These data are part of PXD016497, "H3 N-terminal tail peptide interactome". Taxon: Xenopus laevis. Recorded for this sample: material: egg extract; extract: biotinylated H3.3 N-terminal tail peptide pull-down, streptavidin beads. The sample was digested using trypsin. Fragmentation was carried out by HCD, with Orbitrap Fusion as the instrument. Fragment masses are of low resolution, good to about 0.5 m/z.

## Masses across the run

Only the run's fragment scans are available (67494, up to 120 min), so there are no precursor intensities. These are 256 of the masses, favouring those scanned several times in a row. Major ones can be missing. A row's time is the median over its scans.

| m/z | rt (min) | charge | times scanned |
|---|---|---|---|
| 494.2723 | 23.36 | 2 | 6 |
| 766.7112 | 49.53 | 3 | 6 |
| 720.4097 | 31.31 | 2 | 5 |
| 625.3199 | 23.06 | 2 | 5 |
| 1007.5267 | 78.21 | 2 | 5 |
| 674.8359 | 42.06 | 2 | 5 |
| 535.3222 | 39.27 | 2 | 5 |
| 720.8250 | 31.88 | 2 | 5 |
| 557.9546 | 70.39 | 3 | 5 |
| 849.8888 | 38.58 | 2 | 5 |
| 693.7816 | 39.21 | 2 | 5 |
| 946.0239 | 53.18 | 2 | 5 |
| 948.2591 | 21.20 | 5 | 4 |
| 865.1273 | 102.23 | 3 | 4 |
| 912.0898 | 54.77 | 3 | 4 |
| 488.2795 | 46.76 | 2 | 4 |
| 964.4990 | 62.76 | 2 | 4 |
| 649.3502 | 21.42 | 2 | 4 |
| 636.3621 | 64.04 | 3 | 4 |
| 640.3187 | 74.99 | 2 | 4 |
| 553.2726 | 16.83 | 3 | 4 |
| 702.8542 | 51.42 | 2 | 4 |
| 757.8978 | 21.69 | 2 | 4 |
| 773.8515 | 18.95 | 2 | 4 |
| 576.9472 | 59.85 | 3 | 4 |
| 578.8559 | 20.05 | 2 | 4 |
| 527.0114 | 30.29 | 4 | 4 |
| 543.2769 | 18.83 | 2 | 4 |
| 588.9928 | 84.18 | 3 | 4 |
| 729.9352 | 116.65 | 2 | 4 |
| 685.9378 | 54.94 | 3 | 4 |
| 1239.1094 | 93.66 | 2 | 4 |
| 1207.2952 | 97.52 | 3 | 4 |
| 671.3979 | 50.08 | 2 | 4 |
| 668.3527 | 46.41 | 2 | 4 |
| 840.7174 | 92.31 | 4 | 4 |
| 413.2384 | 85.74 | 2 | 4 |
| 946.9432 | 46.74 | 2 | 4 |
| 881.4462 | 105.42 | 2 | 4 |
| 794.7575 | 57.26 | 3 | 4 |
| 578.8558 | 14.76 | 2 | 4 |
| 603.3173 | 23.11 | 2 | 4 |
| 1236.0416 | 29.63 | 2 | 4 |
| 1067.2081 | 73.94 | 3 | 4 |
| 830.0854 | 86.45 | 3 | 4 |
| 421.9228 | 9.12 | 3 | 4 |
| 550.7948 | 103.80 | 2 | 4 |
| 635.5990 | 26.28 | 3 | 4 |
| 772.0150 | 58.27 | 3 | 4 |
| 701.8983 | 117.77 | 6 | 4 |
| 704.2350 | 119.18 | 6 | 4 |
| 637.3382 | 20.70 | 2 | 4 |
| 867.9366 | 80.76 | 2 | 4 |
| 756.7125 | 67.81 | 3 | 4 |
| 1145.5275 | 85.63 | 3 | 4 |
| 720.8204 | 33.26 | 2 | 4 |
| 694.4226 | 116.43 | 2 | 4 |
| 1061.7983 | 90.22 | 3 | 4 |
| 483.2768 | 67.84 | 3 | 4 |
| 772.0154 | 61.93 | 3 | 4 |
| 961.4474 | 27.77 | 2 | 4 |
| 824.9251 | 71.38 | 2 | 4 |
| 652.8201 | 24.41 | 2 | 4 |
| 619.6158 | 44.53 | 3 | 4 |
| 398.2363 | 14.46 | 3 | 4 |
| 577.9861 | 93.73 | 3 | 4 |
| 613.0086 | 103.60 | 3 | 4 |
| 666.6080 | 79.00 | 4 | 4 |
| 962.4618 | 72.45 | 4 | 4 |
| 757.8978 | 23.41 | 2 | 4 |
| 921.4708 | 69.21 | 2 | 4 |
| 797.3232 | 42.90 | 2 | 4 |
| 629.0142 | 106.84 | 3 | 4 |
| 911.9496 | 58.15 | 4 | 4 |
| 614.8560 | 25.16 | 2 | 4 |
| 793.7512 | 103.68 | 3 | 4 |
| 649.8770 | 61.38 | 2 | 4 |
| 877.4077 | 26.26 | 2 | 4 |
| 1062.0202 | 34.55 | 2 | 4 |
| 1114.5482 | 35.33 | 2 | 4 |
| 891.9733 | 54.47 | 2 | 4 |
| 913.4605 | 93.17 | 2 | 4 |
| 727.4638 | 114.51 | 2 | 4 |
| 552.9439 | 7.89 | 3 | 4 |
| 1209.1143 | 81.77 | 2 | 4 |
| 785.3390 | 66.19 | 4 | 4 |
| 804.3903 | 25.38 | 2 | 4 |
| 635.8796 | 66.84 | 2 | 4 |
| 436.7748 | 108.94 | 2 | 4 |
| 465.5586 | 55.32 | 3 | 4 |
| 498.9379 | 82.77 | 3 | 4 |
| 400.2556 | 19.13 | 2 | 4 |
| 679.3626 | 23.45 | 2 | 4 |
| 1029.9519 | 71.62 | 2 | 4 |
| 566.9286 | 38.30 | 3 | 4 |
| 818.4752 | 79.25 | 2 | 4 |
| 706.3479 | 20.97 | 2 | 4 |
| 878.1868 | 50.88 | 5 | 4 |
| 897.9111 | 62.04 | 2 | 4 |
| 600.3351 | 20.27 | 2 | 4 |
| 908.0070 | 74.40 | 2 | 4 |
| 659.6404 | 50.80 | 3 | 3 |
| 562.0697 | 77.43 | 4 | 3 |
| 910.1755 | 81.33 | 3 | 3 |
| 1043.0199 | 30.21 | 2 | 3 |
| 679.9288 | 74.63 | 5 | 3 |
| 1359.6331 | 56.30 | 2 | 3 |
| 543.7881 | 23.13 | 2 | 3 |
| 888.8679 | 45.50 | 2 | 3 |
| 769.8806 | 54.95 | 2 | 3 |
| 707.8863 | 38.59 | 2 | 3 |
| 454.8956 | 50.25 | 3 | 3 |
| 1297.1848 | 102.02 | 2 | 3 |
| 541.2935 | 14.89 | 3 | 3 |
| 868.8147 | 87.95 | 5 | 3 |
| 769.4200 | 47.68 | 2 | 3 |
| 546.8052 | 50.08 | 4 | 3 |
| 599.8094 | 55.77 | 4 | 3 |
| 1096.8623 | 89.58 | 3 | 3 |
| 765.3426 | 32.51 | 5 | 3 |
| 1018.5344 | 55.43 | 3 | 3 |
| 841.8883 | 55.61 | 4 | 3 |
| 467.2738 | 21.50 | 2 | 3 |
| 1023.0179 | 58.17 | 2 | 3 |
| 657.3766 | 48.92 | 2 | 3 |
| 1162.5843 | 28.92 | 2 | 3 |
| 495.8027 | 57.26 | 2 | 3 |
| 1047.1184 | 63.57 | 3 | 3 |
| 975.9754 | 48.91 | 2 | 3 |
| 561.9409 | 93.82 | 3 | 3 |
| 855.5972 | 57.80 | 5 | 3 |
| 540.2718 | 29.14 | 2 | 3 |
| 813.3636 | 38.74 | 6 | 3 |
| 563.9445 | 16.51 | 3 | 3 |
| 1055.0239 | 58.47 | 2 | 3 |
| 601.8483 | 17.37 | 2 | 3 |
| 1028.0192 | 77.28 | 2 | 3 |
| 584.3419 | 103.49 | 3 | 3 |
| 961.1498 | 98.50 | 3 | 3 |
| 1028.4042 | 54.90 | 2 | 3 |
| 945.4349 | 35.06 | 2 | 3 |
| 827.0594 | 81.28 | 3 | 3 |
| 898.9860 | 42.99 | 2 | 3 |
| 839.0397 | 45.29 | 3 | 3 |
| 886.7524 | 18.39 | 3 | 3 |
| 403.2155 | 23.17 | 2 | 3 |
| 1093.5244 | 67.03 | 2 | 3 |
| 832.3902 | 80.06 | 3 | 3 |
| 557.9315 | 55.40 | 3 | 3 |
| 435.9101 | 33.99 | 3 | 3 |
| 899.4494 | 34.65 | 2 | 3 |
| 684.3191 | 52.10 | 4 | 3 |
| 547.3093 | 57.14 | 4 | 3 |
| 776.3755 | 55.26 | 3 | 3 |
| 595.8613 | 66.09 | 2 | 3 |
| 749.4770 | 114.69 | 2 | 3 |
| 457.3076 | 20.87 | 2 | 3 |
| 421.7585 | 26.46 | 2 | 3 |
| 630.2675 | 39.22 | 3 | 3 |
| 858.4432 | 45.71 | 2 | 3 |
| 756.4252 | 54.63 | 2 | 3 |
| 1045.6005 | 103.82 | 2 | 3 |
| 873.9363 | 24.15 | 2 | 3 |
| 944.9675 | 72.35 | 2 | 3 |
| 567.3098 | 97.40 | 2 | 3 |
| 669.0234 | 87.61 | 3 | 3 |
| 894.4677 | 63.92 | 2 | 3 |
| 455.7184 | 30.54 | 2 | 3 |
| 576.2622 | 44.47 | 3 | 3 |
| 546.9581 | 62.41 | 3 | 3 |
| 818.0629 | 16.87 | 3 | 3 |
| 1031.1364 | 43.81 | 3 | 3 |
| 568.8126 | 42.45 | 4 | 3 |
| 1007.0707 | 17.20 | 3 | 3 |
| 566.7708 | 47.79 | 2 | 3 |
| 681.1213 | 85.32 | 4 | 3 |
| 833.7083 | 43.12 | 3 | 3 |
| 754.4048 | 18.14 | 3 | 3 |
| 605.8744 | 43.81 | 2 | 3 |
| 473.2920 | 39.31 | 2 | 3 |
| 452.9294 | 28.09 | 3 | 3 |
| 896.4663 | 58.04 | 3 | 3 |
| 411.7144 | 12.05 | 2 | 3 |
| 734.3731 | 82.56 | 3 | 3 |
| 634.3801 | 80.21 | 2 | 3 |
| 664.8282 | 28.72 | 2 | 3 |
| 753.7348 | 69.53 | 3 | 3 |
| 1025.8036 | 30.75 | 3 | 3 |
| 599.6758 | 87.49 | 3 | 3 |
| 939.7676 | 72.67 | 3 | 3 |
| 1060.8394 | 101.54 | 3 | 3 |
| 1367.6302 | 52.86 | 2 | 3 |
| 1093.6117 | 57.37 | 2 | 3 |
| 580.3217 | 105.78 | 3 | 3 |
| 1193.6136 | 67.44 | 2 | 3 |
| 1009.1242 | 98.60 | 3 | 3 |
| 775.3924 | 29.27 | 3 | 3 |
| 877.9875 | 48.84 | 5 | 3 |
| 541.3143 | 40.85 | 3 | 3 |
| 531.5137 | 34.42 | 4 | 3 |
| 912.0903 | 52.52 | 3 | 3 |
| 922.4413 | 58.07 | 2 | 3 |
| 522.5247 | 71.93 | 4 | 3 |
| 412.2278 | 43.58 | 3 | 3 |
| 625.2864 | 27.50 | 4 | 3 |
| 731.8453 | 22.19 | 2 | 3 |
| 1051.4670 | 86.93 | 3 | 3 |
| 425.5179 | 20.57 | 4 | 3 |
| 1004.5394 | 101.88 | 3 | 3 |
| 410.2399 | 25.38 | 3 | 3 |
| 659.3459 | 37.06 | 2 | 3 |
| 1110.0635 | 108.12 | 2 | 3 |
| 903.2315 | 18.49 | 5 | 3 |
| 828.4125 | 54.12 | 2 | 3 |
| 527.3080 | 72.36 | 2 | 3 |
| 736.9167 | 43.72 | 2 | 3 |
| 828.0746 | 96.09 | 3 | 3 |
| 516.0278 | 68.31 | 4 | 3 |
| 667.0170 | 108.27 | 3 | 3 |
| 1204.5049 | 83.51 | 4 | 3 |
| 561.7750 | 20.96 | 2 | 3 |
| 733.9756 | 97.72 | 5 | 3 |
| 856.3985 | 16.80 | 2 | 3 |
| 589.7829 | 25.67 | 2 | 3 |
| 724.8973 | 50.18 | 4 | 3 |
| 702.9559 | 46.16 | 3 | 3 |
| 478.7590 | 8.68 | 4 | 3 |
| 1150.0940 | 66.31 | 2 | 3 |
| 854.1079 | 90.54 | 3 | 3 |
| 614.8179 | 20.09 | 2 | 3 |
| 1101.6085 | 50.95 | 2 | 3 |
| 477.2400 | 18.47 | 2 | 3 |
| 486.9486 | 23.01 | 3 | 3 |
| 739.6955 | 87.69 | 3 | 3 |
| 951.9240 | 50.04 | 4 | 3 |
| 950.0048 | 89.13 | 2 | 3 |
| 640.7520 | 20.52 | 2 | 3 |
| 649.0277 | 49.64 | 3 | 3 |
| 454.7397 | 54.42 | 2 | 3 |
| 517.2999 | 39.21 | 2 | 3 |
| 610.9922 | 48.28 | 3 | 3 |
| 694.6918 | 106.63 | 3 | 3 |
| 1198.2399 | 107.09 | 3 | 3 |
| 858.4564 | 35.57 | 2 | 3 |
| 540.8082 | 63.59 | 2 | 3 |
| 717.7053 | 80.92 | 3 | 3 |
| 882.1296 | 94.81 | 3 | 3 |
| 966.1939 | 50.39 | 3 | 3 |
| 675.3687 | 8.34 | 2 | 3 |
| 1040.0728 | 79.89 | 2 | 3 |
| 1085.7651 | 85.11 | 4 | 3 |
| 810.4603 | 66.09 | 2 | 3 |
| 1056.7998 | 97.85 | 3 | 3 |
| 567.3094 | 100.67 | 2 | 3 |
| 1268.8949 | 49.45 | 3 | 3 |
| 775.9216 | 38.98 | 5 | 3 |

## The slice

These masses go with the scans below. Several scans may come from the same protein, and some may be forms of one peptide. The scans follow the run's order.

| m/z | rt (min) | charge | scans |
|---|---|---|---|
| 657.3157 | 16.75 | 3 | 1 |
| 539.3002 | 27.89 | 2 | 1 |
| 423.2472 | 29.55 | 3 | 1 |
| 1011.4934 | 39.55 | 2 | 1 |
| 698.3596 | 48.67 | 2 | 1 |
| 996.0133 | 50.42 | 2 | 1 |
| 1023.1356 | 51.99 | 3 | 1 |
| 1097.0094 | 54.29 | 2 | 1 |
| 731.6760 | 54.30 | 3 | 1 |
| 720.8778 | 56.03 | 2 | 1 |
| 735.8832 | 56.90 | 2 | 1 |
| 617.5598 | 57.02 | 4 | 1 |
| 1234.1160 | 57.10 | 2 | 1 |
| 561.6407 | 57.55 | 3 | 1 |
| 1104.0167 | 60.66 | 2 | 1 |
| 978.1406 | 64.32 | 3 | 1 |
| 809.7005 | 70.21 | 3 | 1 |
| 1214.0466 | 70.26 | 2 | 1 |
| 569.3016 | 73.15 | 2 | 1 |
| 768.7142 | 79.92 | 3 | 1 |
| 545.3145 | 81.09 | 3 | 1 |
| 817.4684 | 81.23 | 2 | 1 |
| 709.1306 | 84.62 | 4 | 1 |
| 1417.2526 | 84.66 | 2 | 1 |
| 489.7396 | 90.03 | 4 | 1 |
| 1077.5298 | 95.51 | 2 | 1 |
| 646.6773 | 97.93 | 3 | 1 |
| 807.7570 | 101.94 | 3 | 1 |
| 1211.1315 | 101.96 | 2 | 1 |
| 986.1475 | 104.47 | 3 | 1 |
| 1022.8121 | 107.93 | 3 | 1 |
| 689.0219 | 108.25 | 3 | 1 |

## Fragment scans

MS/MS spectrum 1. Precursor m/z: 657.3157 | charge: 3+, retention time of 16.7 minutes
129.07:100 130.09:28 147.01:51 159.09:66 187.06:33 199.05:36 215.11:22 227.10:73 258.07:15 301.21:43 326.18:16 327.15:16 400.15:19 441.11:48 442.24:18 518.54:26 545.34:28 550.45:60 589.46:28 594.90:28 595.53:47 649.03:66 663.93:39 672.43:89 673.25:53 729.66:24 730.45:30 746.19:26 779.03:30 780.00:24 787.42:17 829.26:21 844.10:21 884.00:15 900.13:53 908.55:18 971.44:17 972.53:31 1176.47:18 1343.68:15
Putative peptide: SVPEVDPATNMHTSQTQK (probable)
Protein: TOM1-like protein 2 isoform X1 (tom1l2.S, A0A8J1LXZ6)
Peaks accounted for: y1-H2O = 129.07, y1 = 147.01, a2 = 159.09, b2 = 187.06, y2-NH3 = 258.07, y16-H2O+++ = 589.46, y16+++ = 595.53, y12++ = 672.43, y13++ = 729.66, y7 = 829.26, y15++ = 844.10, y12 = 1343.68

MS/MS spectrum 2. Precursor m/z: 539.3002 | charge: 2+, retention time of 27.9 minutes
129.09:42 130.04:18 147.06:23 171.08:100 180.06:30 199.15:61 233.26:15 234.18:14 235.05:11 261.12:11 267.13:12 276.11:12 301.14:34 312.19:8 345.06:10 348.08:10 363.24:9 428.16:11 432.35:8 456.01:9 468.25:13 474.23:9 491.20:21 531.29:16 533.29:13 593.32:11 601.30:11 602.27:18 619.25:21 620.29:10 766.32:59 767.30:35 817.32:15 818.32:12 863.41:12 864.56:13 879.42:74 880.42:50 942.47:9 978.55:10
Putative peptide: VVIFQQESK (secure)
Protein: Serine/threonine-protein phosphatase 2A 55 kDa regulatory subunit B (XELAEV_18018679mg, A0A974HTS7)
Peaks accounted for: y1-H2O = 129.09, y1 = 147.06, a2 = 171.08, b2 = 199.15, y5-H2O++ = 301.14, b3 = 312.19, y3-H2O = 345.06, y3 = 363.24, y4 = 491.20, y5-NH3 = 602.27, y5 = 619.25, y5 M+1 = 620.29, y6 = 766.32, y6 M+1 = 767.30, y7 = 879.42, y7 M+1 = 880.42, y8 = 978.55

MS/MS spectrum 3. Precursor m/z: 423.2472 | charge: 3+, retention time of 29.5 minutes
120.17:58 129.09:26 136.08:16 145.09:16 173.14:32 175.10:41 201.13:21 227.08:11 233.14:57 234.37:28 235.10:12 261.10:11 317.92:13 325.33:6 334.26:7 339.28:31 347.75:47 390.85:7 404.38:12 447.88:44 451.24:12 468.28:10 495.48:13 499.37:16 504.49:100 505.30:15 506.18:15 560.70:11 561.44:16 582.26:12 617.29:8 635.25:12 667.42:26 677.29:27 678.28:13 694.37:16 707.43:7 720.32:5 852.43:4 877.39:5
Putative peptide: FLLSLPEHRR (secure)
Protein: 26S proteasome non-ATPase regulatory subunit 6 (psmd6.L, Q7ZYE1)
Peaks accounted for: immonium F = 120.17, y1 = 175.10, a2 = 233.14, b2 = 261.10, y5++ = 347.75, y6++ = 404.38, y7++ = 447.88, y3-NH3 = 451.24, y3 = 468.28, y8-H2O++ = 495.48, y8++ = 504.49, y9++ = 560.70, y5 = 694.37, y7-NH3 = 877.39

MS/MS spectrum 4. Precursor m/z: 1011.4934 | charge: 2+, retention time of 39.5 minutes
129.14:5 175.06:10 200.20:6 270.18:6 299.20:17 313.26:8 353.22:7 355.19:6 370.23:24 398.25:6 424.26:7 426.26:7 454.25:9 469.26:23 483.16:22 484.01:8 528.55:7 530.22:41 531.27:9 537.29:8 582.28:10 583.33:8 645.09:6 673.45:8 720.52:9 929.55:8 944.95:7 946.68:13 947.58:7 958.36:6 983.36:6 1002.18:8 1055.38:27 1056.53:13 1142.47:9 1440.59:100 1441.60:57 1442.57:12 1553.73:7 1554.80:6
Putative peptide: VAVQALPSNSPPSEDPEER (secure)
Protein: Presenilin-1 (psen1, O12976)
Peaks accounted for: y1 = 175.06, b3 = 270.18, a4 = 370.23, b4 = 398.25, b5 = 469.26, y9++ = 528.55, y4 = 530.22, y4 M+1 = 531.27, b6 = 582.28, y8 = 958.36, p-H2O++ = 1002.18, y9 = 1055.38, y9 M+1 = 1056.53, y10 = 1142.47, y13 = 1440.59, y13 M+1 = 1441.60, y14 = 1553.73, y14 M+1 = 1554.80

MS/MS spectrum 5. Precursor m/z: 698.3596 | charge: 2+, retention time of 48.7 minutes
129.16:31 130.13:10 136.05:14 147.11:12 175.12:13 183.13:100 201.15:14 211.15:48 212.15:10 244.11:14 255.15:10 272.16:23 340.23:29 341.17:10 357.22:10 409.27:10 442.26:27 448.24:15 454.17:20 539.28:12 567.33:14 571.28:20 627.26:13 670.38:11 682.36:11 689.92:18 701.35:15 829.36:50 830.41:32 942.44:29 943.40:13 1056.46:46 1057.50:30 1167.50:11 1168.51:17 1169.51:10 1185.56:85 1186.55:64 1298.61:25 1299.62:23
Putative peptide: PLENLEEEGLPR (secure)
Protein: 26S proteasome non-ATPase regulatory subunit 6 (psmd6.L, Q7ZYE1)
Peaks accounted for: y1 = 175.12, a2 = 183.13, b2 = 211.15, y2-NH3 = 255.15, y2 = 272.16, b3 = 340.23, y4 = 442.26, b4 = 454.17, a5 = 539.28, b5 = 567.33, y5 = 571.28, y6-H2O = 682.36, y7 = 829.36, y7 M+1 = 830.41, y8 = 942.44, y8 M+1 = 943.40, y9 = 1056.46, y9 M+1 = 1057.50, y10-H2O = 1167.50, y10-NH3 = 1168.51, y10-NH3 M+1 = 1169.51, y10 = 1185.56, y10 M+1 = 1186.55, y11 = 1298.61, y11 M+1 = 1299.62

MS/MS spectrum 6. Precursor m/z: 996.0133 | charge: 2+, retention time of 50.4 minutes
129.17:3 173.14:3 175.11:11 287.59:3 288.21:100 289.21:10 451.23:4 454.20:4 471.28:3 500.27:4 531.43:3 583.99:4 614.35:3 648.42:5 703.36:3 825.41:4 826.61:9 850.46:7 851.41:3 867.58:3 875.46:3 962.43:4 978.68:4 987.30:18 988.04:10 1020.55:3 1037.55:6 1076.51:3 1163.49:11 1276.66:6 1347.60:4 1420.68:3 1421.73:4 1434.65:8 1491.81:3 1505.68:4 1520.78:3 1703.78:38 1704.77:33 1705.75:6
Relative to scan 5, the neutral mass is about 595.31 Da heavier. Recurring here: scan 5's b4 and y1. Shifted by that mass: that scan's y2 to 867.58 (y7 here), y4 to 1037.55 (y9 here).
Putative peptide: PLENLEEEGLPRNPDLR (secure)
Protein: 26S proteasome non-ATPase regulatory subunit 6 (psmd6.L, Q7ZYE1)
Peaks accounted for: y1 = 175.11, y2 = 288.21, b4 = 454.20, y4 = 500.27, y10++ = 583.99, y5 = 614.35, y11++ = 648.42, b7 = 825.41, y14++ = 826.61, y7-NH3 = 850.46, y7-NH3 M+1 = 851.41, y7 = 867.58, y8-H2O = 962.43, p-H2O++ = 987.30, y9-NH3 = 1020.55, y9 = 1037.55, b13 = 1491.81, y13-NH3 = 1520.78, b15 = 1703.78, b15 M+1 = 1704.77

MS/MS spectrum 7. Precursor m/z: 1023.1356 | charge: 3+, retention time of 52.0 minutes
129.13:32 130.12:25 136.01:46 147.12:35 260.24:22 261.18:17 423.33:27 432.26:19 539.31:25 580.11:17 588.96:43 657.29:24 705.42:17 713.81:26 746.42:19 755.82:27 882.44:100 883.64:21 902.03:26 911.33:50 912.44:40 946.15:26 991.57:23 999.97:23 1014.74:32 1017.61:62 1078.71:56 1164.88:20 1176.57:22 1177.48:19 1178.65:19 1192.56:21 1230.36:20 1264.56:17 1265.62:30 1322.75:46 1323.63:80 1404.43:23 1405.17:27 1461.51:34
Putative peptide: SPYHRGEYSVYSTFQSHEPEFDYLK via the M+1 peak (probable)
Protein: Serine/threonine-protein phosphatase 2A 55 kDa regulatory subunit B (XELAEV_18018679mg, A0A974HTS7)
Peaks accounted for: y1-H2O = 129.13, immonium Y = 136.01, y1 = 147.12, y2 = 260.24, y3 = 423.33, b9++ = 539.31, b10++ = 588.96, b12++ = 713.81, b13-NH3++ or b13-H2O++ = 755.82, b22+++ = 882.44, b15++ = 902.03, y7 = 911.33, y15++ = 946.15, b18++ = 1078.71, b10 = 1176.57, y10 = 1264.56, b22++ = 1322.75, b23++ = 1404.43

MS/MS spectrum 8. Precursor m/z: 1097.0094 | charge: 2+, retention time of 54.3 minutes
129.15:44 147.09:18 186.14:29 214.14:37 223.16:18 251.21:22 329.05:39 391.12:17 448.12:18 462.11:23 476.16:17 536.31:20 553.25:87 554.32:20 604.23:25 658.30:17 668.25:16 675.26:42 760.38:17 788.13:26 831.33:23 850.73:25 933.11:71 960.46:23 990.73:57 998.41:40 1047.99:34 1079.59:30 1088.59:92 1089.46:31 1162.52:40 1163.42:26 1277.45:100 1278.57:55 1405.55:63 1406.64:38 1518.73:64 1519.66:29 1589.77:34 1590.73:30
Putative peptide: NVDFQALKDTTEYDGGYTR (secure)
Protein: Ubiquitin-protein ligase E3A (ube3a.S, Q7ZTL9)
Peaks accounted for: a2 = 186.14, b2 = 214.14, b3 = 329.05, a4 = 448.12, b4 = 476.16, y5-NH3 = 536.31, y5 = 553.25, y5 M+1 = 554.32, b5 = 604.23, b6-NH3 = 658.30, y6 = 668.25, b6 = 675.26, a7 = 760.38, b7 = 788.13, y7 = 831.33, y16++ = 933.11, y8 = 960.46, y17++ = 990.73, y10 = 1162.52, y10 M+1 = 1163.42, y11 = 1277.45, y11 M+1 = 1278.57, y12 = 1405.55, y12 M+1 = 1406.64, y13 = 1518.73, y13 M+1 = 1519.66, y14 = 1589.77, y14 M+1 = 1590.73

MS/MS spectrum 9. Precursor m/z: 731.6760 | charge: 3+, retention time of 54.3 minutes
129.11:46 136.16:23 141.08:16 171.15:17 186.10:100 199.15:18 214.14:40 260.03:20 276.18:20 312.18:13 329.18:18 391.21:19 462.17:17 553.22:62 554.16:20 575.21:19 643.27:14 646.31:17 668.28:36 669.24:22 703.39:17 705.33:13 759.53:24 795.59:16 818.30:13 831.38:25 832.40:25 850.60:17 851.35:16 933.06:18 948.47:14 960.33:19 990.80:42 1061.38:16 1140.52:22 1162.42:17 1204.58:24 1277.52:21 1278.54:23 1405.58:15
The same neutral mass as scan 8, at another charge and at about the same time. The peaks in common include scan 8's y6, y7, y8, y10, y11, y12, y16++ and y17++.
Putative peptide: NVDFQALKDTTEYDGGYTR (secure)
Protein: Ubiquitin-protein ligase E3A (ube3a.S, Q7ZTL9)
Peaks accounted for: immonium Y = 136.16, a2 = 186.10, b2 = 214.14, y2 = 276.18, b3-NH3 = 312.18, b3 = 329.18, y5 = 553.22, y5 M+1 = 554.16, y6 = 668.28, y12++ = 703.39, y14++ = 795.59, y7 = 831.38, y15-H2O++ = 850.60, y16++ = 933.06, y8 = 960.33, y17++ = 990.80, y9 = 1061.38, y10 = 1162.42, y11 = 1277.52, y12 = 1405.58

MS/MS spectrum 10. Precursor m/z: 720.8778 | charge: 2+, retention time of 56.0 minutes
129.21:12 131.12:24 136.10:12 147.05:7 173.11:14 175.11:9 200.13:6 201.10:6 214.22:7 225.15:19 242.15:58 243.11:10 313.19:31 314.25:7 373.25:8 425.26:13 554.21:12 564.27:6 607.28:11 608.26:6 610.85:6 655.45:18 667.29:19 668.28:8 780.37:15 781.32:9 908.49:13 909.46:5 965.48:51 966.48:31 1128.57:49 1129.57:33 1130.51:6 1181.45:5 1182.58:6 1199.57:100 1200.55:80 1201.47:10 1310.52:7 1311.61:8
Putative peptide: IQAYGQLLESYR (secure)
Protein: a variant or close relative of 26S proteasome non-ATPase regulatory subunit 6 (psmd6.L, Q7ZYE1)
Peaks accounted for: immonium Y = 136.10, y1 = 175.11, a2 = 214.22, b2-NH3 = 225.15, b2 = 242.15, b3 = 313.19, y3 = 425.26, y4 = 554.21, y11-H2O++ = 655.45, y5 = 667.29, y5 M+1 = 668.28, y6 = 780.37, y6 M+1 = 781.32, y7 = 908.49, y7 M+1 = 909.46, y8 = 965.48, y8 M+1 = 966.48, y9 = 1128.57, y9 M+1 = 1129.57, y10-H2O = 1181.45, y10-NH3 = 1182.58, y10 = 1199.57, y10 M+1 = 1200.55, y11-NH3 = 1310.52

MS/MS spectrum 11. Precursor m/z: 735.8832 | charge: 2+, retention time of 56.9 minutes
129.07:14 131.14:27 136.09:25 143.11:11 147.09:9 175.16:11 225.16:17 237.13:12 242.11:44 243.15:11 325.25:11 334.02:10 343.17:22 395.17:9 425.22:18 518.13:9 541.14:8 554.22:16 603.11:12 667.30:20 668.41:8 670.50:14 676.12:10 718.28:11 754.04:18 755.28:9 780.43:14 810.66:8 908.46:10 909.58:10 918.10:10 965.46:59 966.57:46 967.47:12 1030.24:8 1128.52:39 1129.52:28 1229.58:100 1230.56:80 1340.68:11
Putative peptide: IQTYGQLLESYR (secure)
Protein: 26S proteasome non-ATPase regulatory subunit 6 (psmd6.L, Q7ZYE1)
Peaks accounted for: immonium Y = 136.09, y1 = 175.16, b2-NH3 = 225.16, b2 = 242.11, b3-H2O = 325.25, b3 = 343.17, y3 = 425.22, y4 = 554.22, y5 = 667.30, y5 M+1 = 668.41, y11-H2O++ = 670.50, y6 = 780.43, y7 = 908.46, y8 = 965.46, y8 M+1 = 966.57, y9 = 1128.52, y9 M+1 = 1129.52, y10 = 1229.58, y10 M+1 = 1230.56, y11-NH3 = 1340.68

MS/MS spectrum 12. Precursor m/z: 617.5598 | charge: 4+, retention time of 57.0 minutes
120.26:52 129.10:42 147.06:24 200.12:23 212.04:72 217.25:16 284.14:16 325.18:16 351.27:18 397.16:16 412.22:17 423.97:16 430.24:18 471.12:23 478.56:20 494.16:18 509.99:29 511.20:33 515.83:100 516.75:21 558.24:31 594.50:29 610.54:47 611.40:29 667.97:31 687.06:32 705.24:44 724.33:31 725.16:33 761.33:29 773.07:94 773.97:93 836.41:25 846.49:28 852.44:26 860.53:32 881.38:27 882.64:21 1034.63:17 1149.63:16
Putative peptide: AGAQTEFFAPNIDQMHVVNHIK (secure)
Protein: DJ-1/PfpI domain-containing protein (XELAEV_18038698mg, A0A974C6H4)
Peaks accounted for: immonium F = 120.26, b2 = 129.10, y1 = 147.06, b3 = 200.12, y3 = 397.16, b5-NH3 = 412.22, y7++ = 423.97, y4 = 511.20, y13+++ = 515.83, b6 = 558.24, y5 = 610.54, b7 = 705.24, y12++ = 724.33, y13++ = 773.07, y7 = 846.49, b8 = 852.44

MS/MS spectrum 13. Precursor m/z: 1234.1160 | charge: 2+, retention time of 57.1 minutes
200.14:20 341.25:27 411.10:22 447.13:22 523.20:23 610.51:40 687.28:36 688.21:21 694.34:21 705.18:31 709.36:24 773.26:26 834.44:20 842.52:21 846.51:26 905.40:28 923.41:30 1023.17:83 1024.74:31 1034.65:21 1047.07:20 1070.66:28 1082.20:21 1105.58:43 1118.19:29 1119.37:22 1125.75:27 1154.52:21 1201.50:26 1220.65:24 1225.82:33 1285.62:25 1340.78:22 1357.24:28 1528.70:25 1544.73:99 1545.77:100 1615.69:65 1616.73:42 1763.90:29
Same neutral mass as scan 12, at another charge and at about the same time. Recurring here: scan 12's b3, b7, y5, y7 and y13++.
Putative peptide: AGAQTEFFAPNIDQMHVVNHIK (probable)
Protein: DJ-1/PfpI domain-containing protein (XELAEV_18038698mg, A0A974C6H4)
Peaks accounted for: b3 = 200.14, b5-H2O = 411.10, y5 = 610.51, b7-H2O = 687.28, b7 = 705.18, y6 = 709.36, y13++ = 773.26, b8-H2O = 834.44, y7 = 846.51, b9-H2O = 905.40, b9 = 923.41, y18++ = 1070.66, y9 = 1105.58, y19-H2O++ = 1125.75, y10 = 1220.65, y13 = 1544.73, y13 M+1 = 1545.77, y14 = 1615.69, y14 M+1 = 1616.73

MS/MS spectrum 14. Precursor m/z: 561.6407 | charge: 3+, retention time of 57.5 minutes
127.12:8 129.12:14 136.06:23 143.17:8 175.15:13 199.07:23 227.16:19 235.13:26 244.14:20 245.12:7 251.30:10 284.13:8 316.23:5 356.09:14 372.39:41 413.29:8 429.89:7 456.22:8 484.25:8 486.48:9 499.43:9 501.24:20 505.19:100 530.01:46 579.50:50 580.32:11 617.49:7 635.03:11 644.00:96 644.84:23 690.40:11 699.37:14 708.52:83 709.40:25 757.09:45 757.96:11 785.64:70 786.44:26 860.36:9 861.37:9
Putative peptide: LGPEEVSLDIEAVRR (secure)
Protein: Ubiquitin-protein ligase E3A (ube3a.S, Q7ZTL9)
Peaks accounted for: a2 = 143.17, y1 = 175.15, y4++ = 251.30, y6++ = 372.39, y4-NH3 = 484.25, y8++ = 486.48, y4 = 501.24, y13+++ = 505.19, y9++ = 530.01, y10++ = 579.50, y11-H2O++ = 635.03, y11++ = 644.00, y12-H2O++ = 699.37, y12++ = 708.52, y13++ = 757.09, y14++ = 785.64

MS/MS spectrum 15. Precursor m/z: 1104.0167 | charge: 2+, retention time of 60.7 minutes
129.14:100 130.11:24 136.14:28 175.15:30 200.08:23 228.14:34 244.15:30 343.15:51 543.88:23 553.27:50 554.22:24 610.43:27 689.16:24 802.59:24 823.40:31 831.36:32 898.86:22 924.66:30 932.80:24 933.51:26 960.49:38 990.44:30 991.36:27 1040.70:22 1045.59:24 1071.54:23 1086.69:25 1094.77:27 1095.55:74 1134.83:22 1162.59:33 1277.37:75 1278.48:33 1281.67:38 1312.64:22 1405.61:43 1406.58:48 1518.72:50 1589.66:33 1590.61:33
Putative peptide: NLDFQALKDTTEYDGGYTR (secure)
Protein: a variant or close relative of Ubiquitin-protein ligase E3A (ube3a.S, Q7ZTL9)
Peaks accounted for: immonium Y = 136.14, y1 = 175.15, a2 = 200.08, b2 = 228.14, b3 = 343.15, y5 = 553.27, y5 M+1 = 554.22, b6 or b12++ = 689.16, b7 = 802.59, y7 = 831.36, y16++ = 932.80, y8 = 960.49, y17++ = 990.44, b9 = 1045.59, p-H2O++ = 1094.77, y10 = 1162.59, y11 = 1277.37, y11 M+1 = 1278.48, y12 = 1405.61, y13 = 1518.72, y14 = 1589.66, y14 M+1 = 1590.61

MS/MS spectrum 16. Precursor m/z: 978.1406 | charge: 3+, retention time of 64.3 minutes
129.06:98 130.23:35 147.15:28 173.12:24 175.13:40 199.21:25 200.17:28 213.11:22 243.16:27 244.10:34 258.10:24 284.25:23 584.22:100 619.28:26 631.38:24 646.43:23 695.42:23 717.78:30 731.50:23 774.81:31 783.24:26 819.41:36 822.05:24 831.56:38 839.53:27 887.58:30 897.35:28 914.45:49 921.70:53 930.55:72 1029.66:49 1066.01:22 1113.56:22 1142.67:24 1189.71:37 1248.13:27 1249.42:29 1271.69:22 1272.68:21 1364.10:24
Putative peptide: AMDEMNGKELEGENIEIVFAKPPDQK (probable)
Protein: MGC78820 protein (syncrip.S, Q6NS22)
Peaks accounted for: y1-H2O = 129.06, y1 = 147.15, a2 = 175.13, y4++ = 244.10, y2-NH3 = 258.10, y5 = 584.22, y6-NH3 = 695.42, b13++ = 717.78, b14++ = 774.81, y7 = 783.24, b15++ = 831.56, y8 = 930.55, y9 = 1029.66, y10 = 1142.67, y11 = 1271.69, y11 M+1 = 1272.68

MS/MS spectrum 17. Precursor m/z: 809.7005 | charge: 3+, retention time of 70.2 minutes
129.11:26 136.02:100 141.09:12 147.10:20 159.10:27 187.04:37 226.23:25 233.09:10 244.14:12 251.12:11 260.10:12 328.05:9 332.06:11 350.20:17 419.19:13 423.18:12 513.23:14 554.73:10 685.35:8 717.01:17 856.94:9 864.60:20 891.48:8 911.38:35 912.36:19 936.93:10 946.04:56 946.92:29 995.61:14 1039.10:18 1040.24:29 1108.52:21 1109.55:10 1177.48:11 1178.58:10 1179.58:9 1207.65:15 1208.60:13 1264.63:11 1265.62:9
Putative peptide: GEYSVYSTFQSHEPEFDYLK via the M+1 peak (secure)
Protein: Serine/threonine-protein phosphatase 2A 55 kDa regulatory subunit B (XELAEV_18018679mg, A0A974HTS7)
Peaks accounted for: y1-H2O = 129.11, immonium Y = 136.02, y1 = 147.10, a2 = 159.10, b2 = 187.04, y2 = 260.10, b3-H2O = 332.06, b3 or b6++ = 350.20, b4-H2O = 419.19, y3 = 423.18, y5 = 685.35, y14++ = 864.60, y7 = 911.38, y7 M+1 = 912.36, y15++ = 946.04, y16++ = 995.61, y17++ = 1039.10, y9 = 1177.48, y9 M+1 = 1178.58, y10 = 1264.63, y10 M+1 = 1265.62

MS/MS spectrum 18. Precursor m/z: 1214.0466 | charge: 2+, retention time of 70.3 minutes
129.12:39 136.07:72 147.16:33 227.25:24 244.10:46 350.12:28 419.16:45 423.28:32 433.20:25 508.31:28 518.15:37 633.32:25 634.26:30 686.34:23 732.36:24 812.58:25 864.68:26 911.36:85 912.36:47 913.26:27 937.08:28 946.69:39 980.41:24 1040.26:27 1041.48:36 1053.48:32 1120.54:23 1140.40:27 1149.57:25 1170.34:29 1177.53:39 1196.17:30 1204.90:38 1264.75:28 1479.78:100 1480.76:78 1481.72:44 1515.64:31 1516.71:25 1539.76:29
Putative peptide: GEYSVYSTFQSHEPEFDYLK via the M+1 peak (secure)
Protein: Serine/threonine-protein phosphatase 2A 55 kDa regulatory subunit B (XELAEV_18018679mg, A0A974HTS7)
Peaks accounted for: y1-H2O = 129.12, immonium Y = 136.07, y1 = 147.16, b3 = 350.12, b4-H2O = 419.16, y3 = 423.28, a5 = 508.31, b5-H2O = 518.15, y14++ = 864.68, y7 = 911.36, y7 M+1 = 912.36, y15-H2O++ = 937.08, y18++ = 1120.54, y9 = 1177.53, p-H2O++ = 1204.90, y10 = 1264.75, b13 = 1515.64, b13 M+1 = 1516.71, y12 = 1539.76

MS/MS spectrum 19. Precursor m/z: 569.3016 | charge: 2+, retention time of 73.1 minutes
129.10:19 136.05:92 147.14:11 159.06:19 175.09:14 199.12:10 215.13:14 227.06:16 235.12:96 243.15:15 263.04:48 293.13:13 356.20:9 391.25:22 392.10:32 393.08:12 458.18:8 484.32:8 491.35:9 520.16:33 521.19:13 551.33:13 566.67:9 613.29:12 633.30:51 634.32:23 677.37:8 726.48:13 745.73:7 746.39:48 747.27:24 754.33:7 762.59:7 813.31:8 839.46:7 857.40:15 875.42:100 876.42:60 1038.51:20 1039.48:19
Putative peptide: VYEILELCR (secure)
Protein: Ubiquitin-protein ligase E3A (ube3a.S, Q7ZTL9)
Peaks accounted for: immonium Y = 136.05, y1 = 175.09, a2 = 235.12, b2 = 263.04, y3 = 391.25, b3 = 392.10, b3 M+1 = 393.08, y4 = 520.16, y4 M+1 = 521.19, y5 = 633.30, y5 M+1 = 634.32, y6 = 746.39, y7-H2O = 857.40, y7 = 875.42, y7 M+1 = 876.42, y8 = 1038.51

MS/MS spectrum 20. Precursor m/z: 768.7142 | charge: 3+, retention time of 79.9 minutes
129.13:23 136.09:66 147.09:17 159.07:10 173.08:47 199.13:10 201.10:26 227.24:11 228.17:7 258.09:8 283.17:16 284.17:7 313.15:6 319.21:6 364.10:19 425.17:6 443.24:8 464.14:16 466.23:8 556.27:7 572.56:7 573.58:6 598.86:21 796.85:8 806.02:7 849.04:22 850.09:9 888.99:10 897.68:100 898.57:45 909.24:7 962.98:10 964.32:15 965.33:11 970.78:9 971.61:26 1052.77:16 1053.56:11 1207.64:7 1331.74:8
Putative peptide: SLYFPSQLEYLRVEDGMEK (probable)
Protein: catechol O-methyltransferase (XELAEV_18042610mg, A0A974C4I2)
Peaks accounted for: y1-H2O = 129.13, immonium Y = 136.09, y1 = 147.09, a2 = 173.08, b2 = 201.10, y2-H2O = 258.09, b3 = 364.10, y4 = 464.14, y15+++ = 598.86, y14++ = 849.04, y15++ = 897.68, y16++ = 970.78, y17++ = 1052.77

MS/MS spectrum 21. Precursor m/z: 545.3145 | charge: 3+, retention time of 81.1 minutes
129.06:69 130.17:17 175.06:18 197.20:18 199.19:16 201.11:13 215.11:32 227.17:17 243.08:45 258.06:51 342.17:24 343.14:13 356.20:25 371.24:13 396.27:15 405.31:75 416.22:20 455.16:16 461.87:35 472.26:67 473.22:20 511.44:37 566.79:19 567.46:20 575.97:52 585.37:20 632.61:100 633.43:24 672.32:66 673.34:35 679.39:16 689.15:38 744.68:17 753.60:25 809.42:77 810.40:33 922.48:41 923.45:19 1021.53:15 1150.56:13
Putative peptide: GAEILEVLHSLPTVR (secure)
Protein: 26S proteasome non-ATPase regulatory subunit 6 (psmd6.L, Q7ZYE1)
Peaks accounted for: b2 = 129.06, y1 = 175.06, b3 = 258.06, b4 = 371.24, y7-H2O++ = 396.27, y7++ = 405.31, y4-NH3 = 455.16, y8++ = 461.87, y4 = 472.26, y4 M+1 = 473.22, y9++ = 511.44, y10-H2O++ = 566.79, y10++ = 575.97, y5 = 585.37, y11++ = 632.61, y6 = 672.32, y6 M+1 = 673.34, y12++ = 689.15, y13++ = 753.60, y7 = 809.42, y7 M+1 = 810.40, y8 = 922.48, y8 M+1 = 923.45, y9 = 1021.53, y10 = 1150.56

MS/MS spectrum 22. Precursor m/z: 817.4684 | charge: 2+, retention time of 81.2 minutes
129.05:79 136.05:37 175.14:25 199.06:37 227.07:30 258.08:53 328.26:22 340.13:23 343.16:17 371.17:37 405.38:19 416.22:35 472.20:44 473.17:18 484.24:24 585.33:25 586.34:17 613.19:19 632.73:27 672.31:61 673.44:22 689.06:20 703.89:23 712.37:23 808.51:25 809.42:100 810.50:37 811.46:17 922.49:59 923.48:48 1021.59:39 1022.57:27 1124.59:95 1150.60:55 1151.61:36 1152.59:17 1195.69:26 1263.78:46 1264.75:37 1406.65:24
Same neutral mass as scan 21, in a different charge state and at about the same time. Recurring here: scan 21's y6, y7, y7++, y8, y9, y10, y11++ and y12++.
Putative peptide: GAEILEVLHSLPTVR (secure)
Protein: 26S proteasome non-ATPase regulatory subunit 6 (psmd6.L, Q7ZYE1)
Peaks accounted for: b2 = 129.05, y1 = 175.14, b3 = 258.08, a4 = 343.16, b4 = 371.17, y7++ = 405.38, y4 = 472.20, y4 M+1 = 473.17, b5 = 484.24, y5 = 585.33, b6 = 613.19, y11++ = 632.73, y6 = 672.31, y6 M+1 = 673.44, y12++ = 689.06, b7 = 712.37, p-H2O++ = 808.51, y7 = 809.42, y7 M+1 = 810.50, y8 = 922.49, y9 = 1021.59, y9 M+1 = 1022.57, y10 = 1150.60, y10 M+1 = 1151.61, y11 = 1263.78, y11 M+1 = 1264.75

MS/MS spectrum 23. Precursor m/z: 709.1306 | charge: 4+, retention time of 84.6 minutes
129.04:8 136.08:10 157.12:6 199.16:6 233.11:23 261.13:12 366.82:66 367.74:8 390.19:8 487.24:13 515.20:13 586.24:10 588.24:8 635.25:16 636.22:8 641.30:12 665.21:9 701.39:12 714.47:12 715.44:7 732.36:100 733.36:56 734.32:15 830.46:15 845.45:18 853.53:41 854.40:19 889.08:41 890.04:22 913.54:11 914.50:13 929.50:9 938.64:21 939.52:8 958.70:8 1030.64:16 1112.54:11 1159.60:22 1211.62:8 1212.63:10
Putative peptide: GNIKDLKDLDVSEYDAVIIPGGFGVAK (probable)
Protein: DJ-1/PfpI domain-containing protein (XELAEV_18038698mg, A0A974C6H4)
Peaks accounted for: y1-H2O = 129.04, immonium Y = 136.08, y5++ = 261.13, y8++ = 366.82, y7 = 635.25, y7 M+1 = 636.22, b6 = 641.30, b19+++ = 701.39, b13++ = 714.47, y8 = 732.36, y8 M+1 = 733.36, y9 = 845.45, b15++ = 853.53, b16++ = 889.08, b17-H2O++ = 929.50, b17++ = 938.64, y10 = 958.70, b10 = 1112.54, b11 = 1211.62

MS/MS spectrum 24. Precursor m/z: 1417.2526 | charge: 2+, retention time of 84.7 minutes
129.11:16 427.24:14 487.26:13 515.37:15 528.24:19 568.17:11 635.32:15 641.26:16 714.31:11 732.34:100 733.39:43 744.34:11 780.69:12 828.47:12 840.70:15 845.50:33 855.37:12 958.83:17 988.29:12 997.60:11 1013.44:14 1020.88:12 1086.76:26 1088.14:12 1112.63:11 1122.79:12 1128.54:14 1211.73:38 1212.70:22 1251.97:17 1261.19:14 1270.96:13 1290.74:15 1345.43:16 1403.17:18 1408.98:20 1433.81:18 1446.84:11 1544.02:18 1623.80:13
Same neutral mass as scan 23, at another charge and at about the same time. The peaks in common include that scan's b6, b10, b11, y7, y8, y9 and y10.
Putative peptide: GNIKDLKDLDVSEYDAVIIPGGFGVAK (probable)
Protein: DJ-1/PfpI domain-containing protein (XELAEV_18038698mg, A0A974C6H4)
Peaks accounted for: y1-H2O = 129.11, b5 = 528.24, y7 = 635.32, b6 = 641.26, y8-H2O or b13++ = 714.31, y8 = 732.34, y8 M+1 = 733.39, y9-NH3 = 828.47, y9 = 845.50, y10 = 958.83, b9 = 997.60, y21-H2O++ = 1088.14, b10 = 1112.63, y12 = 1128.54, b11 = 1211.73, b11 M+1 = 1212.70

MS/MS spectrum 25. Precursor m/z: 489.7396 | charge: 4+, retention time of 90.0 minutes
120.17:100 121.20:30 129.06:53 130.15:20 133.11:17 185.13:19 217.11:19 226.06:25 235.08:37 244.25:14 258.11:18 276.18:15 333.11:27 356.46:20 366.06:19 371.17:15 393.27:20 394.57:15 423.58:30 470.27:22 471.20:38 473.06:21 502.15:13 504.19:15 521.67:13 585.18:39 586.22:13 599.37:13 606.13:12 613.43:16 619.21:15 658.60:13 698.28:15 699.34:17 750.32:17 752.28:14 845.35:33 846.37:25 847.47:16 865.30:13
Putative peptide: FDMDKFDLVFIDHWK (secure)
Protein: catechol O-methyltransferase (XELAEV_18042610mg, A0A974C4I2)
Peaks accounted for: immonium F = 120.17, y1-H2O = 129.06, a2 = 235.08, y2 = 333.11, a3 = 366.06, y6++ = 423.58, y3 = 470.27, y7++ = 473.06, y12+++ = 521.67, y4 = 585.18, y4 M+1 = 586.22, b5-H2O = 619.21, y5 = 698.28, y6 = 845.35

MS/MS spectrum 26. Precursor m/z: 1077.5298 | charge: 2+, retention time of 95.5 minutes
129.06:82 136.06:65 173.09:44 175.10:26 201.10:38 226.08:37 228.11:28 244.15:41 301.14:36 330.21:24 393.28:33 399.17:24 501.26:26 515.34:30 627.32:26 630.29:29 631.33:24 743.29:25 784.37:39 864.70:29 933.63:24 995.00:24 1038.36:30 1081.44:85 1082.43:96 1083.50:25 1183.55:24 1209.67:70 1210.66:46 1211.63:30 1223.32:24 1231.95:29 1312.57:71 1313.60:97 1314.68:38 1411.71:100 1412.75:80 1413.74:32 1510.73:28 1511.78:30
Putative peptide: INADTEVVCGAPSIYLDFAR (secure)
Protein: Triosephosphate isomerase (tpi1.L, A0A1L8FIG2)
Peaks accounted for: immonium Y = 136.06, y1 = 175.10, b2 = 228.11, y3 = 393.28, b5 = 515.34, b6-NH3 = 627.32, b7 = 743.29, y6 = 784.37, y9 = 1081.44, y11 = 1209.67, y11 M+1 = 1210.66, y12 = 1312.57, y13 = 1411.71, y13 M+1 = 1412.75, y14 = 1510.73, y14 M+1 = 1511.78

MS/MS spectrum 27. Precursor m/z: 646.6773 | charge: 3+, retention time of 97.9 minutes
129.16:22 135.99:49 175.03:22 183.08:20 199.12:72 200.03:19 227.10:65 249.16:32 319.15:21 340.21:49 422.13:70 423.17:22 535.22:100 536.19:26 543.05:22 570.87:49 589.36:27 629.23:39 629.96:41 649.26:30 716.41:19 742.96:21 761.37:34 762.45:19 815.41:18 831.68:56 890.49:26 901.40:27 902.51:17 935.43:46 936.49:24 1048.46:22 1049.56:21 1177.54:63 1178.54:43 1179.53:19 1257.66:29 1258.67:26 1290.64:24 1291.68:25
Putative peptide: YLFRPEEIELLICGSR (secure)
Protein: Ubiquitin-protein ligase E3A (ube3a.S, Q7ZTL9)
Peaks accounted for: immonium Y = 135.99, y1 = 175.03, a2 = 249.16, y3 = 319.15, y4 = 422.13, y4 M+1 = 423.17, y5 = 535.22, y5 M+1 = 536.19, b9++ = 589.36, y7 = 761.37, y7 M+1 = 762.45, y14++ = 831.68, y8 = 890.49, b7 = 935.43, b7 M+1 = 936.49, b8 = 1048.46, b9 = 1177.54, b9 M+1 = 1178.54, b10 = 1290.64

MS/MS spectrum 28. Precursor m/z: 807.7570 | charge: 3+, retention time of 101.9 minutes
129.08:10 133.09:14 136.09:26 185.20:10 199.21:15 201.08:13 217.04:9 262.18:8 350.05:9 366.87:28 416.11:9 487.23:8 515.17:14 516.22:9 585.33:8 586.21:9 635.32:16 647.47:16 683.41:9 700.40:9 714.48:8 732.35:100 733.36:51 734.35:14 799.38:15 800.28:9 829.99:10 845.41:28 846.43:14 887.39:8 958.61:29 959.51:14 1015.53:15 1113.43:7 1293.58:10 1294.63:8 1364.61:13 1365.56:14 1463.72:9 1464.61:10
Relative to scan 24, the neutral mass is about 412.24 Da lighter. The peaks in common include that scan's y7, y8 and y10. Shifted by that mass: scan 24's b9 to 585.33 (b5 here), b10 to 700.40 (b6 here), b11 to 799.38 (b7 here).
Putative peptide: DLKDLDVSEYDAVIIPGGFGVAK (probable)
Protein: DJ-1/PfpI domain-containing protein (XELAEV_18038698mg, A0A974C6H4)
Peaks accounted for: y1-H2O = 129.08, immonium Y = 136.09, a2 or y2-NH3 = 201.08, y8++ = 366.87, b5 = 585.33, y7 = 635.32, b11++ = 647.47, b6 = 700.40, y8 = 732.35, y8 M+1 = 733.36, b7 = 799.38, b7 M+1 = 800.28, y9 or b15++ = 845.41, y10 = 958.61, y10 M+1 = 959.51, b9 or b19-H2O++ = 1015.53, b11 = 1293.58, b11 M+1 = 1294.63, b12 = 1364.61, b13 = 1463.72

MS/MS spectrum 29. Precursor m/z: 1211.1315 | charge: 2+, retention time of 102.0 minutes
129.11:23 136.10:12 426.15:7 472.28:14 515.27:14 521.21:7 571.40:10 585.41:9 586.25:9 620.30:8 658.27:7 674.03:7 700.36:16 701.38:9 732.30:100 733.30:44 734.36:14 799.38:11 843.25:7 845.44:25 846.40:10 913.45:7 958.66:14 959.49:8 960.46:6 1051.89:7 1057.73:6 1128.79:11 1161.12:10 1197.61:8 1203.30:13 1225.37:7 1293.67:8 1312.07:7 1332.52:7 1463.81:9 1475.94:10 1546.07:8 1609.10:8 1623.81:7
Same neutral mass as scan 28, at another charge and at about the same time. Recurring here: scan 28's b5, b6, b7, b11, b13, y8 and y10.
Putative peptide: DLKDLDVSEYDAVIIPGGFGVAK (probable)
Protein: DJ-1/PfpI domain-containing protein (XELAEV_18038698mg, A0A974C6H4)
Peaks accounted for: y1-H2O = 129.11, immonium Y = 136.10, b4 = 472.28, y5 = 521.21, b5 = 585.41, b12-H2O++ = 674.03, b6 = 700.36, b6 M+1 = 701.38, y8 = 732.30, y8 M+1 = 733.30, b7 = 799.38, y9 = 845.44, y9 M+1 = 846.40, b17-H2O++ = 913.45, y10 = 958.66, y10 M+1 = 959.49, y11 = 1057.73, y12 = 1128.79, b11 = 1293.67, b13 = 1463.81

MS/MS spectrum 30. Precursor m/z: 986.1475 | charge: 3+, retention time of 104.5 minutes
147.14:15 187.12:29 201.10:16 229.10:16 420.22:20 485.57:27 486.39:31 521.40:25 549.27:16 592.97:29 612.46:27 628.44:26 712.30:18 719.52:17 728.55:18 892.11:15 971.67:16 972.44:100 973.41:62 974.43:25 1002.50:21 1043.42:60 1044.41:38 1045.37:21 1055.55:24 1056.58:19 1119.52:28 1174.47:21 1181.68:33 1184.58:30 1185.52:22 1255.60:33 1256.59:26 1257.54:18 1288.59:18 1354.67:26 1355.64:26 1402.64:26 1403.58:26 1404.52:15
Putative peptide: DVPLRTELMEAVTVNNMAPYYEGLCK (secure)
Protein: 26S proteasome non-ATPase regulatory subunit 6 (psmd6.L, Q7ZYE1)
Peaks accounted for: y1 = 147.14, a2 = 187.12, y4 = 420.22, y5 = 549.27, b10++ = 592.97, b11++ = 628.44, y6 = 712.30, b13-H2O++ = 719.52, b13++ = 728.55, b16++ = 892.11, y8 = 972.44, y8 M+1 = 973.41, y9 = 1043.42, y9 M+1 = 1044.41, b9 = 1055.55, b9 M+1 = 1056.58, y10 = 1174.47, b10 = 1184.58, b10 M+1 = 1185.52, b11 = 1255.60, b11 M+1 = 1256.59, y11 = 1288.59, b12 = 1354.67, b12 M+1 = 1355.64, y12 = 1402.64, y12 M+1 = 1403.58

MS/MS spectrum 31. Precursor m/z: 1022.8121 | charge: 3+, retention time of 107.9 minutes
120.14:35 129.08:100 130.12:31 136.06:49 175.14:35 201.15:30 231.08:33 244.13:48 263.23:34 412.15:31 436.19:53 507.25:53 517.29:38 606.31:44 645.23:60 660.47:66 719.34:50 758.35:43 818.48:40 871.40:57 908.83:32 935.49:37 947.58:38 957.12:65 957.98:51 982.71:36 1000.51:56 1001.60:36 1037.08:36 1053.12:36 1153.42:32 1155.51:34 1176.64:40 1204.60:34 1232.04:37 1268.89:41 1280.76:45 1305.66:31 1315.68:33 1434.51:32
Putative peptide: VMSEMLTEMTPGQEDASDLELLQDLNR via the M+1 peak (probable)
Protein: TOM1-like protein 2 isoform X1 (tom1l2.S, A0A8J1LXZ6)
Peaks accounted for: y1 = 175.14, y3++ = 201.15, b2 = 231.08, y7++ = 436.19, y4 = 517.29, y5 = 645.23, y6 = 758.35, y7 = 871.40, y16++ = 908.83, y17++ = 957.12, y8 = 1000.51, y8 M+1 = 1001.60, b10 = 1153.42, y11 = 1315.68

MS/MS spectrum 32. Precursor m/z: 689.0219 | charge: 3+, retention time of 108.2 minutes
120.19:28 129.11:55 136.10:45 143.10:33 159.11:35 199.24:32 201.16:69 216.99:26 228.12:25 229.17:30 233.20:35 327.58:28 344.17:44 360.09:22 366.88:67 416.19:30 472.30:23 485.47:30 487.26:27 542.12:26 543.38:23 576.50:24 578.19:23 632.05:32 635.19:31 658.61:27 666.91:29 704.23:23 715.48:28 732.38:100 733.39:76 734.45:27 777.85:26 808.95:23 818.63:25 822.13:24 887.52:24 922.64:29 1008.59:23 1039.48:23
Compared with scan 29, the neutral mass is about 356.20 Da lighter. Recurring here: that scan's y8. Moved by the same mass: scan 29's b5 to 229.17 (b2 here), b6 to 344.17 (b3 here).
Putative peptide: DLDVSEYDAVIIPGGFGVAK (probable)
Protein: DJ-1/PfpI domain-containing protein (XELAEV_18038698mg, A0A974C6H4)
Peaks accounted for: immonium F = 120.19, y1-H2O = 129.11, immonium Y = 136.10, y3++ = 159.11, a2 = 201.16, b2 = 229.17, b3 = 344.17, y8++ = 366.88, y6 = 578.19, y7 = 635.19, b12-H2O++ = 658.61, y14++ = 704.23, y8 = 732.38, b7 = 822.13, b9 = 1008.59

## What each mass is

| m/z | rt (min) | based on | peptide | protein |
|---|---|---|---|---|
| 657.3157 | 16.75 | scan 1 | SVPEVDPATNMHTSQTQK | tom1l2.S |
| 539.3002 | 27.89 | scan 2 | VVIFQQESK | Serine/threonine-protein phosphatase 2A 55 kDa regulatory subunit B (A0A974HTS7) |
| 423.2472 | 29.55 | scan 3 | FLLSLPEHRR | psmd6.L |
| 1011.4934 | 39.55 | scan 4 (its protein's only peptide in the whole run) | VAVQALPSNSPPSEDPEER | psen1 (rests on one peptide) |
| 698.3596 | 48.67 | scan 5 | PLENLEEEGLPR | psmd6.L |
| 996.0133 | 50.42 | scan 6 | PLENLEEEGLPRNPDLR | psmd6.L |
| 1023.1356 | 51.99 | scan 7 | SPYHRGEYSVYSTFQSHEPEFDYLK via the M+1 peak | Serine/threonine-protein phosphatase 2A 55 kDa regulatory subunit B (A0A974HTS7) |
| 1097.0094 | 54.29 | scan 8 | NVDFQALKDTTEYDGGYTR | ube3a.S |
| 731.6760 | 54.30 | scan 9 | NVDFQALKDTTEYDGGYTR | ube3a.S |
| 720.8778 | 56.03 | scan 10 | IQAYGQLLESYR | a variant or close relative of psmd6.L |
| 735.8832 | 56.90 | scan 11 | IQTYGQLLESYR | psmd6.L |
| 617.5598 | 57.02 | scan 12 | AGAQTEFFAPNIDQMHVVNHIK | DJ-1/PfpI domain-containing protein (A0A974C6H4) |
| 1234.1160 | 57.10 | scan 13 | AGAQTEFFAPNIDQMHVVNHIK | DJ-1/PfpI domain-containing protein (A0A974C6H4) |
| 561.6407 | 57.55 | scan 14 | LGPEEVSLDIEAVRR | ube3a.S |
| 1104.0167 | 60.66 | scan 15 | NLDFQALKDTTEYDGGYTR | a variant or close relative of ube3a.S |
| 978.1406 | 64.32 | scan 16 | AMDEMNGKELEGENIEIVFAKPPDQK | syncrip.S |
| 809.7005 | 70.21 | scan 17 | GEYSVYSTFQSHEPEFDYLK via the M+1 peak | Serine/threonine-protein phosphatase 2A 55 kDa regulatory subunit B (A0A974HTS7) |
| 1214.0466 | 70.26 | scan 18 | GEYSVYSTFQSHEPEFDYLK via the M+1 peak | Serine/threonine-protein phosphatase 2A 55 kDa regulatory subunit B (A0A974HTS7) |
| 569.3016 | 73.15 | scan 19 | VYEILELCR | ube3a.S |
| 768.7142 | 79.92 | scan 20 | SLYFPSQLEYLRVEDGMEK | catechol O-methyltransferase (A0A974C4I2) |
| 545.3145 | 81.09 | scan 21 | GAEILEVLHSLPTVR | psmd6.L |
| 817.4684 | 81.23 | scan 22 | GAEILEVLHSLPTVR | psmd6.L |
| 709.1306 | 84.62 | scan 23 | GNIKDLKDLDVSEYDAVIIPGGFGVAK | DJ-1/PfpI domain-containing protein (A0A974C6H4) |
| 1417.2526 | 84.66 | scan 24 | GNIKDLKDLDVSEYDAVIIPGGFGVAK | DJ-1/PfpI domain-containing protein (A0A974C6H4) |
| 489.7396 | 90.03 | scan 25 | FDMDKFDLVFIDHWK | catechol O-methyltransferase (A0A974C4I2) |
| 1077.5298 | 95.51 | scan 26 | INADTEVVCGAPSIYLDFAR | tpi1.L |
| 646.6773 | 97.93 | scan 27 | YLFRPEEIELLICGSR | ube3a.S |
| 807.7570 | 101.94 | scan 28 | DLKDLDVSEYDAVIIPGGFGVAK | DJ-1/PfpI domain-containing protein (A0A974C6H4) |
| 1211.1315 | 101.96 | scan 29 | DLKDLDVSEYDAVIIPGGFGVAK | DJ-1/PfpI domain-containing protein (A0A974C6H4) |
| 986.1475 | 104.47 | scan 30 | DVPLRTELMEAVTVNNMAPYYEGLCK | psmd6.L |
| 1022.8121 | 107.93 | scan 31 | VMSEMLTEMTPGQEDASDLELLQDLNR via the M+1 peak | tom1l2.S |
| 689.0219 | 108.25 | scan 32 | DLDVSEYDAVIIPGGFGVAK | DJ-1/PfpI domain-containing protein (A0A974C6H4) |

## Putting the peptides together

- Scans 1 and 31: 2 peptides of TOM1-like protein 2 isoform X1 (tom1l2.S, A0A8J1LXZ6). These scans cover residues 168-185 and 239-265 of its 529 residues.
- Scans 2, 7, 17 and 18: 3 peptides of Serine/threonine-protein phosphatase 2A 55 kDa regulatory subunit B (XELAEV_18018679mg, A0A974HTS7). These scans cover residues 62-95 of its 454 residues.
- Scans 3, 5, 6, 10, 11, 21, 22 and 30: 7 peptides of 26S proteasome non-ATPase regulatory subunit 6 (psmd6.L, Q7ZYE1) or of its close relatives.
- Scans 8, 9, 14, 15, 19 and 27: 5 peptides of Ubiquitin-protein ligase E3A (ube3a.S, Q7ZTL9) or of its close relatives.
- Scans 12, 13, 23, 24, 28, 29 and 32: 4 peptides of DJ-1/PfpI domain-containing protein (XELAEV_18038698mg, A0A974C6H4). These scans cover residues 33-54 and 74-100 of its 225 residues.
- Scans 20 and 25: 2 peptides of catechol O-methyltransferase (XELAEV_18042610mg, A0A974C4I2). These scans cover residues 258-272 and 319-337 of its 342 residues.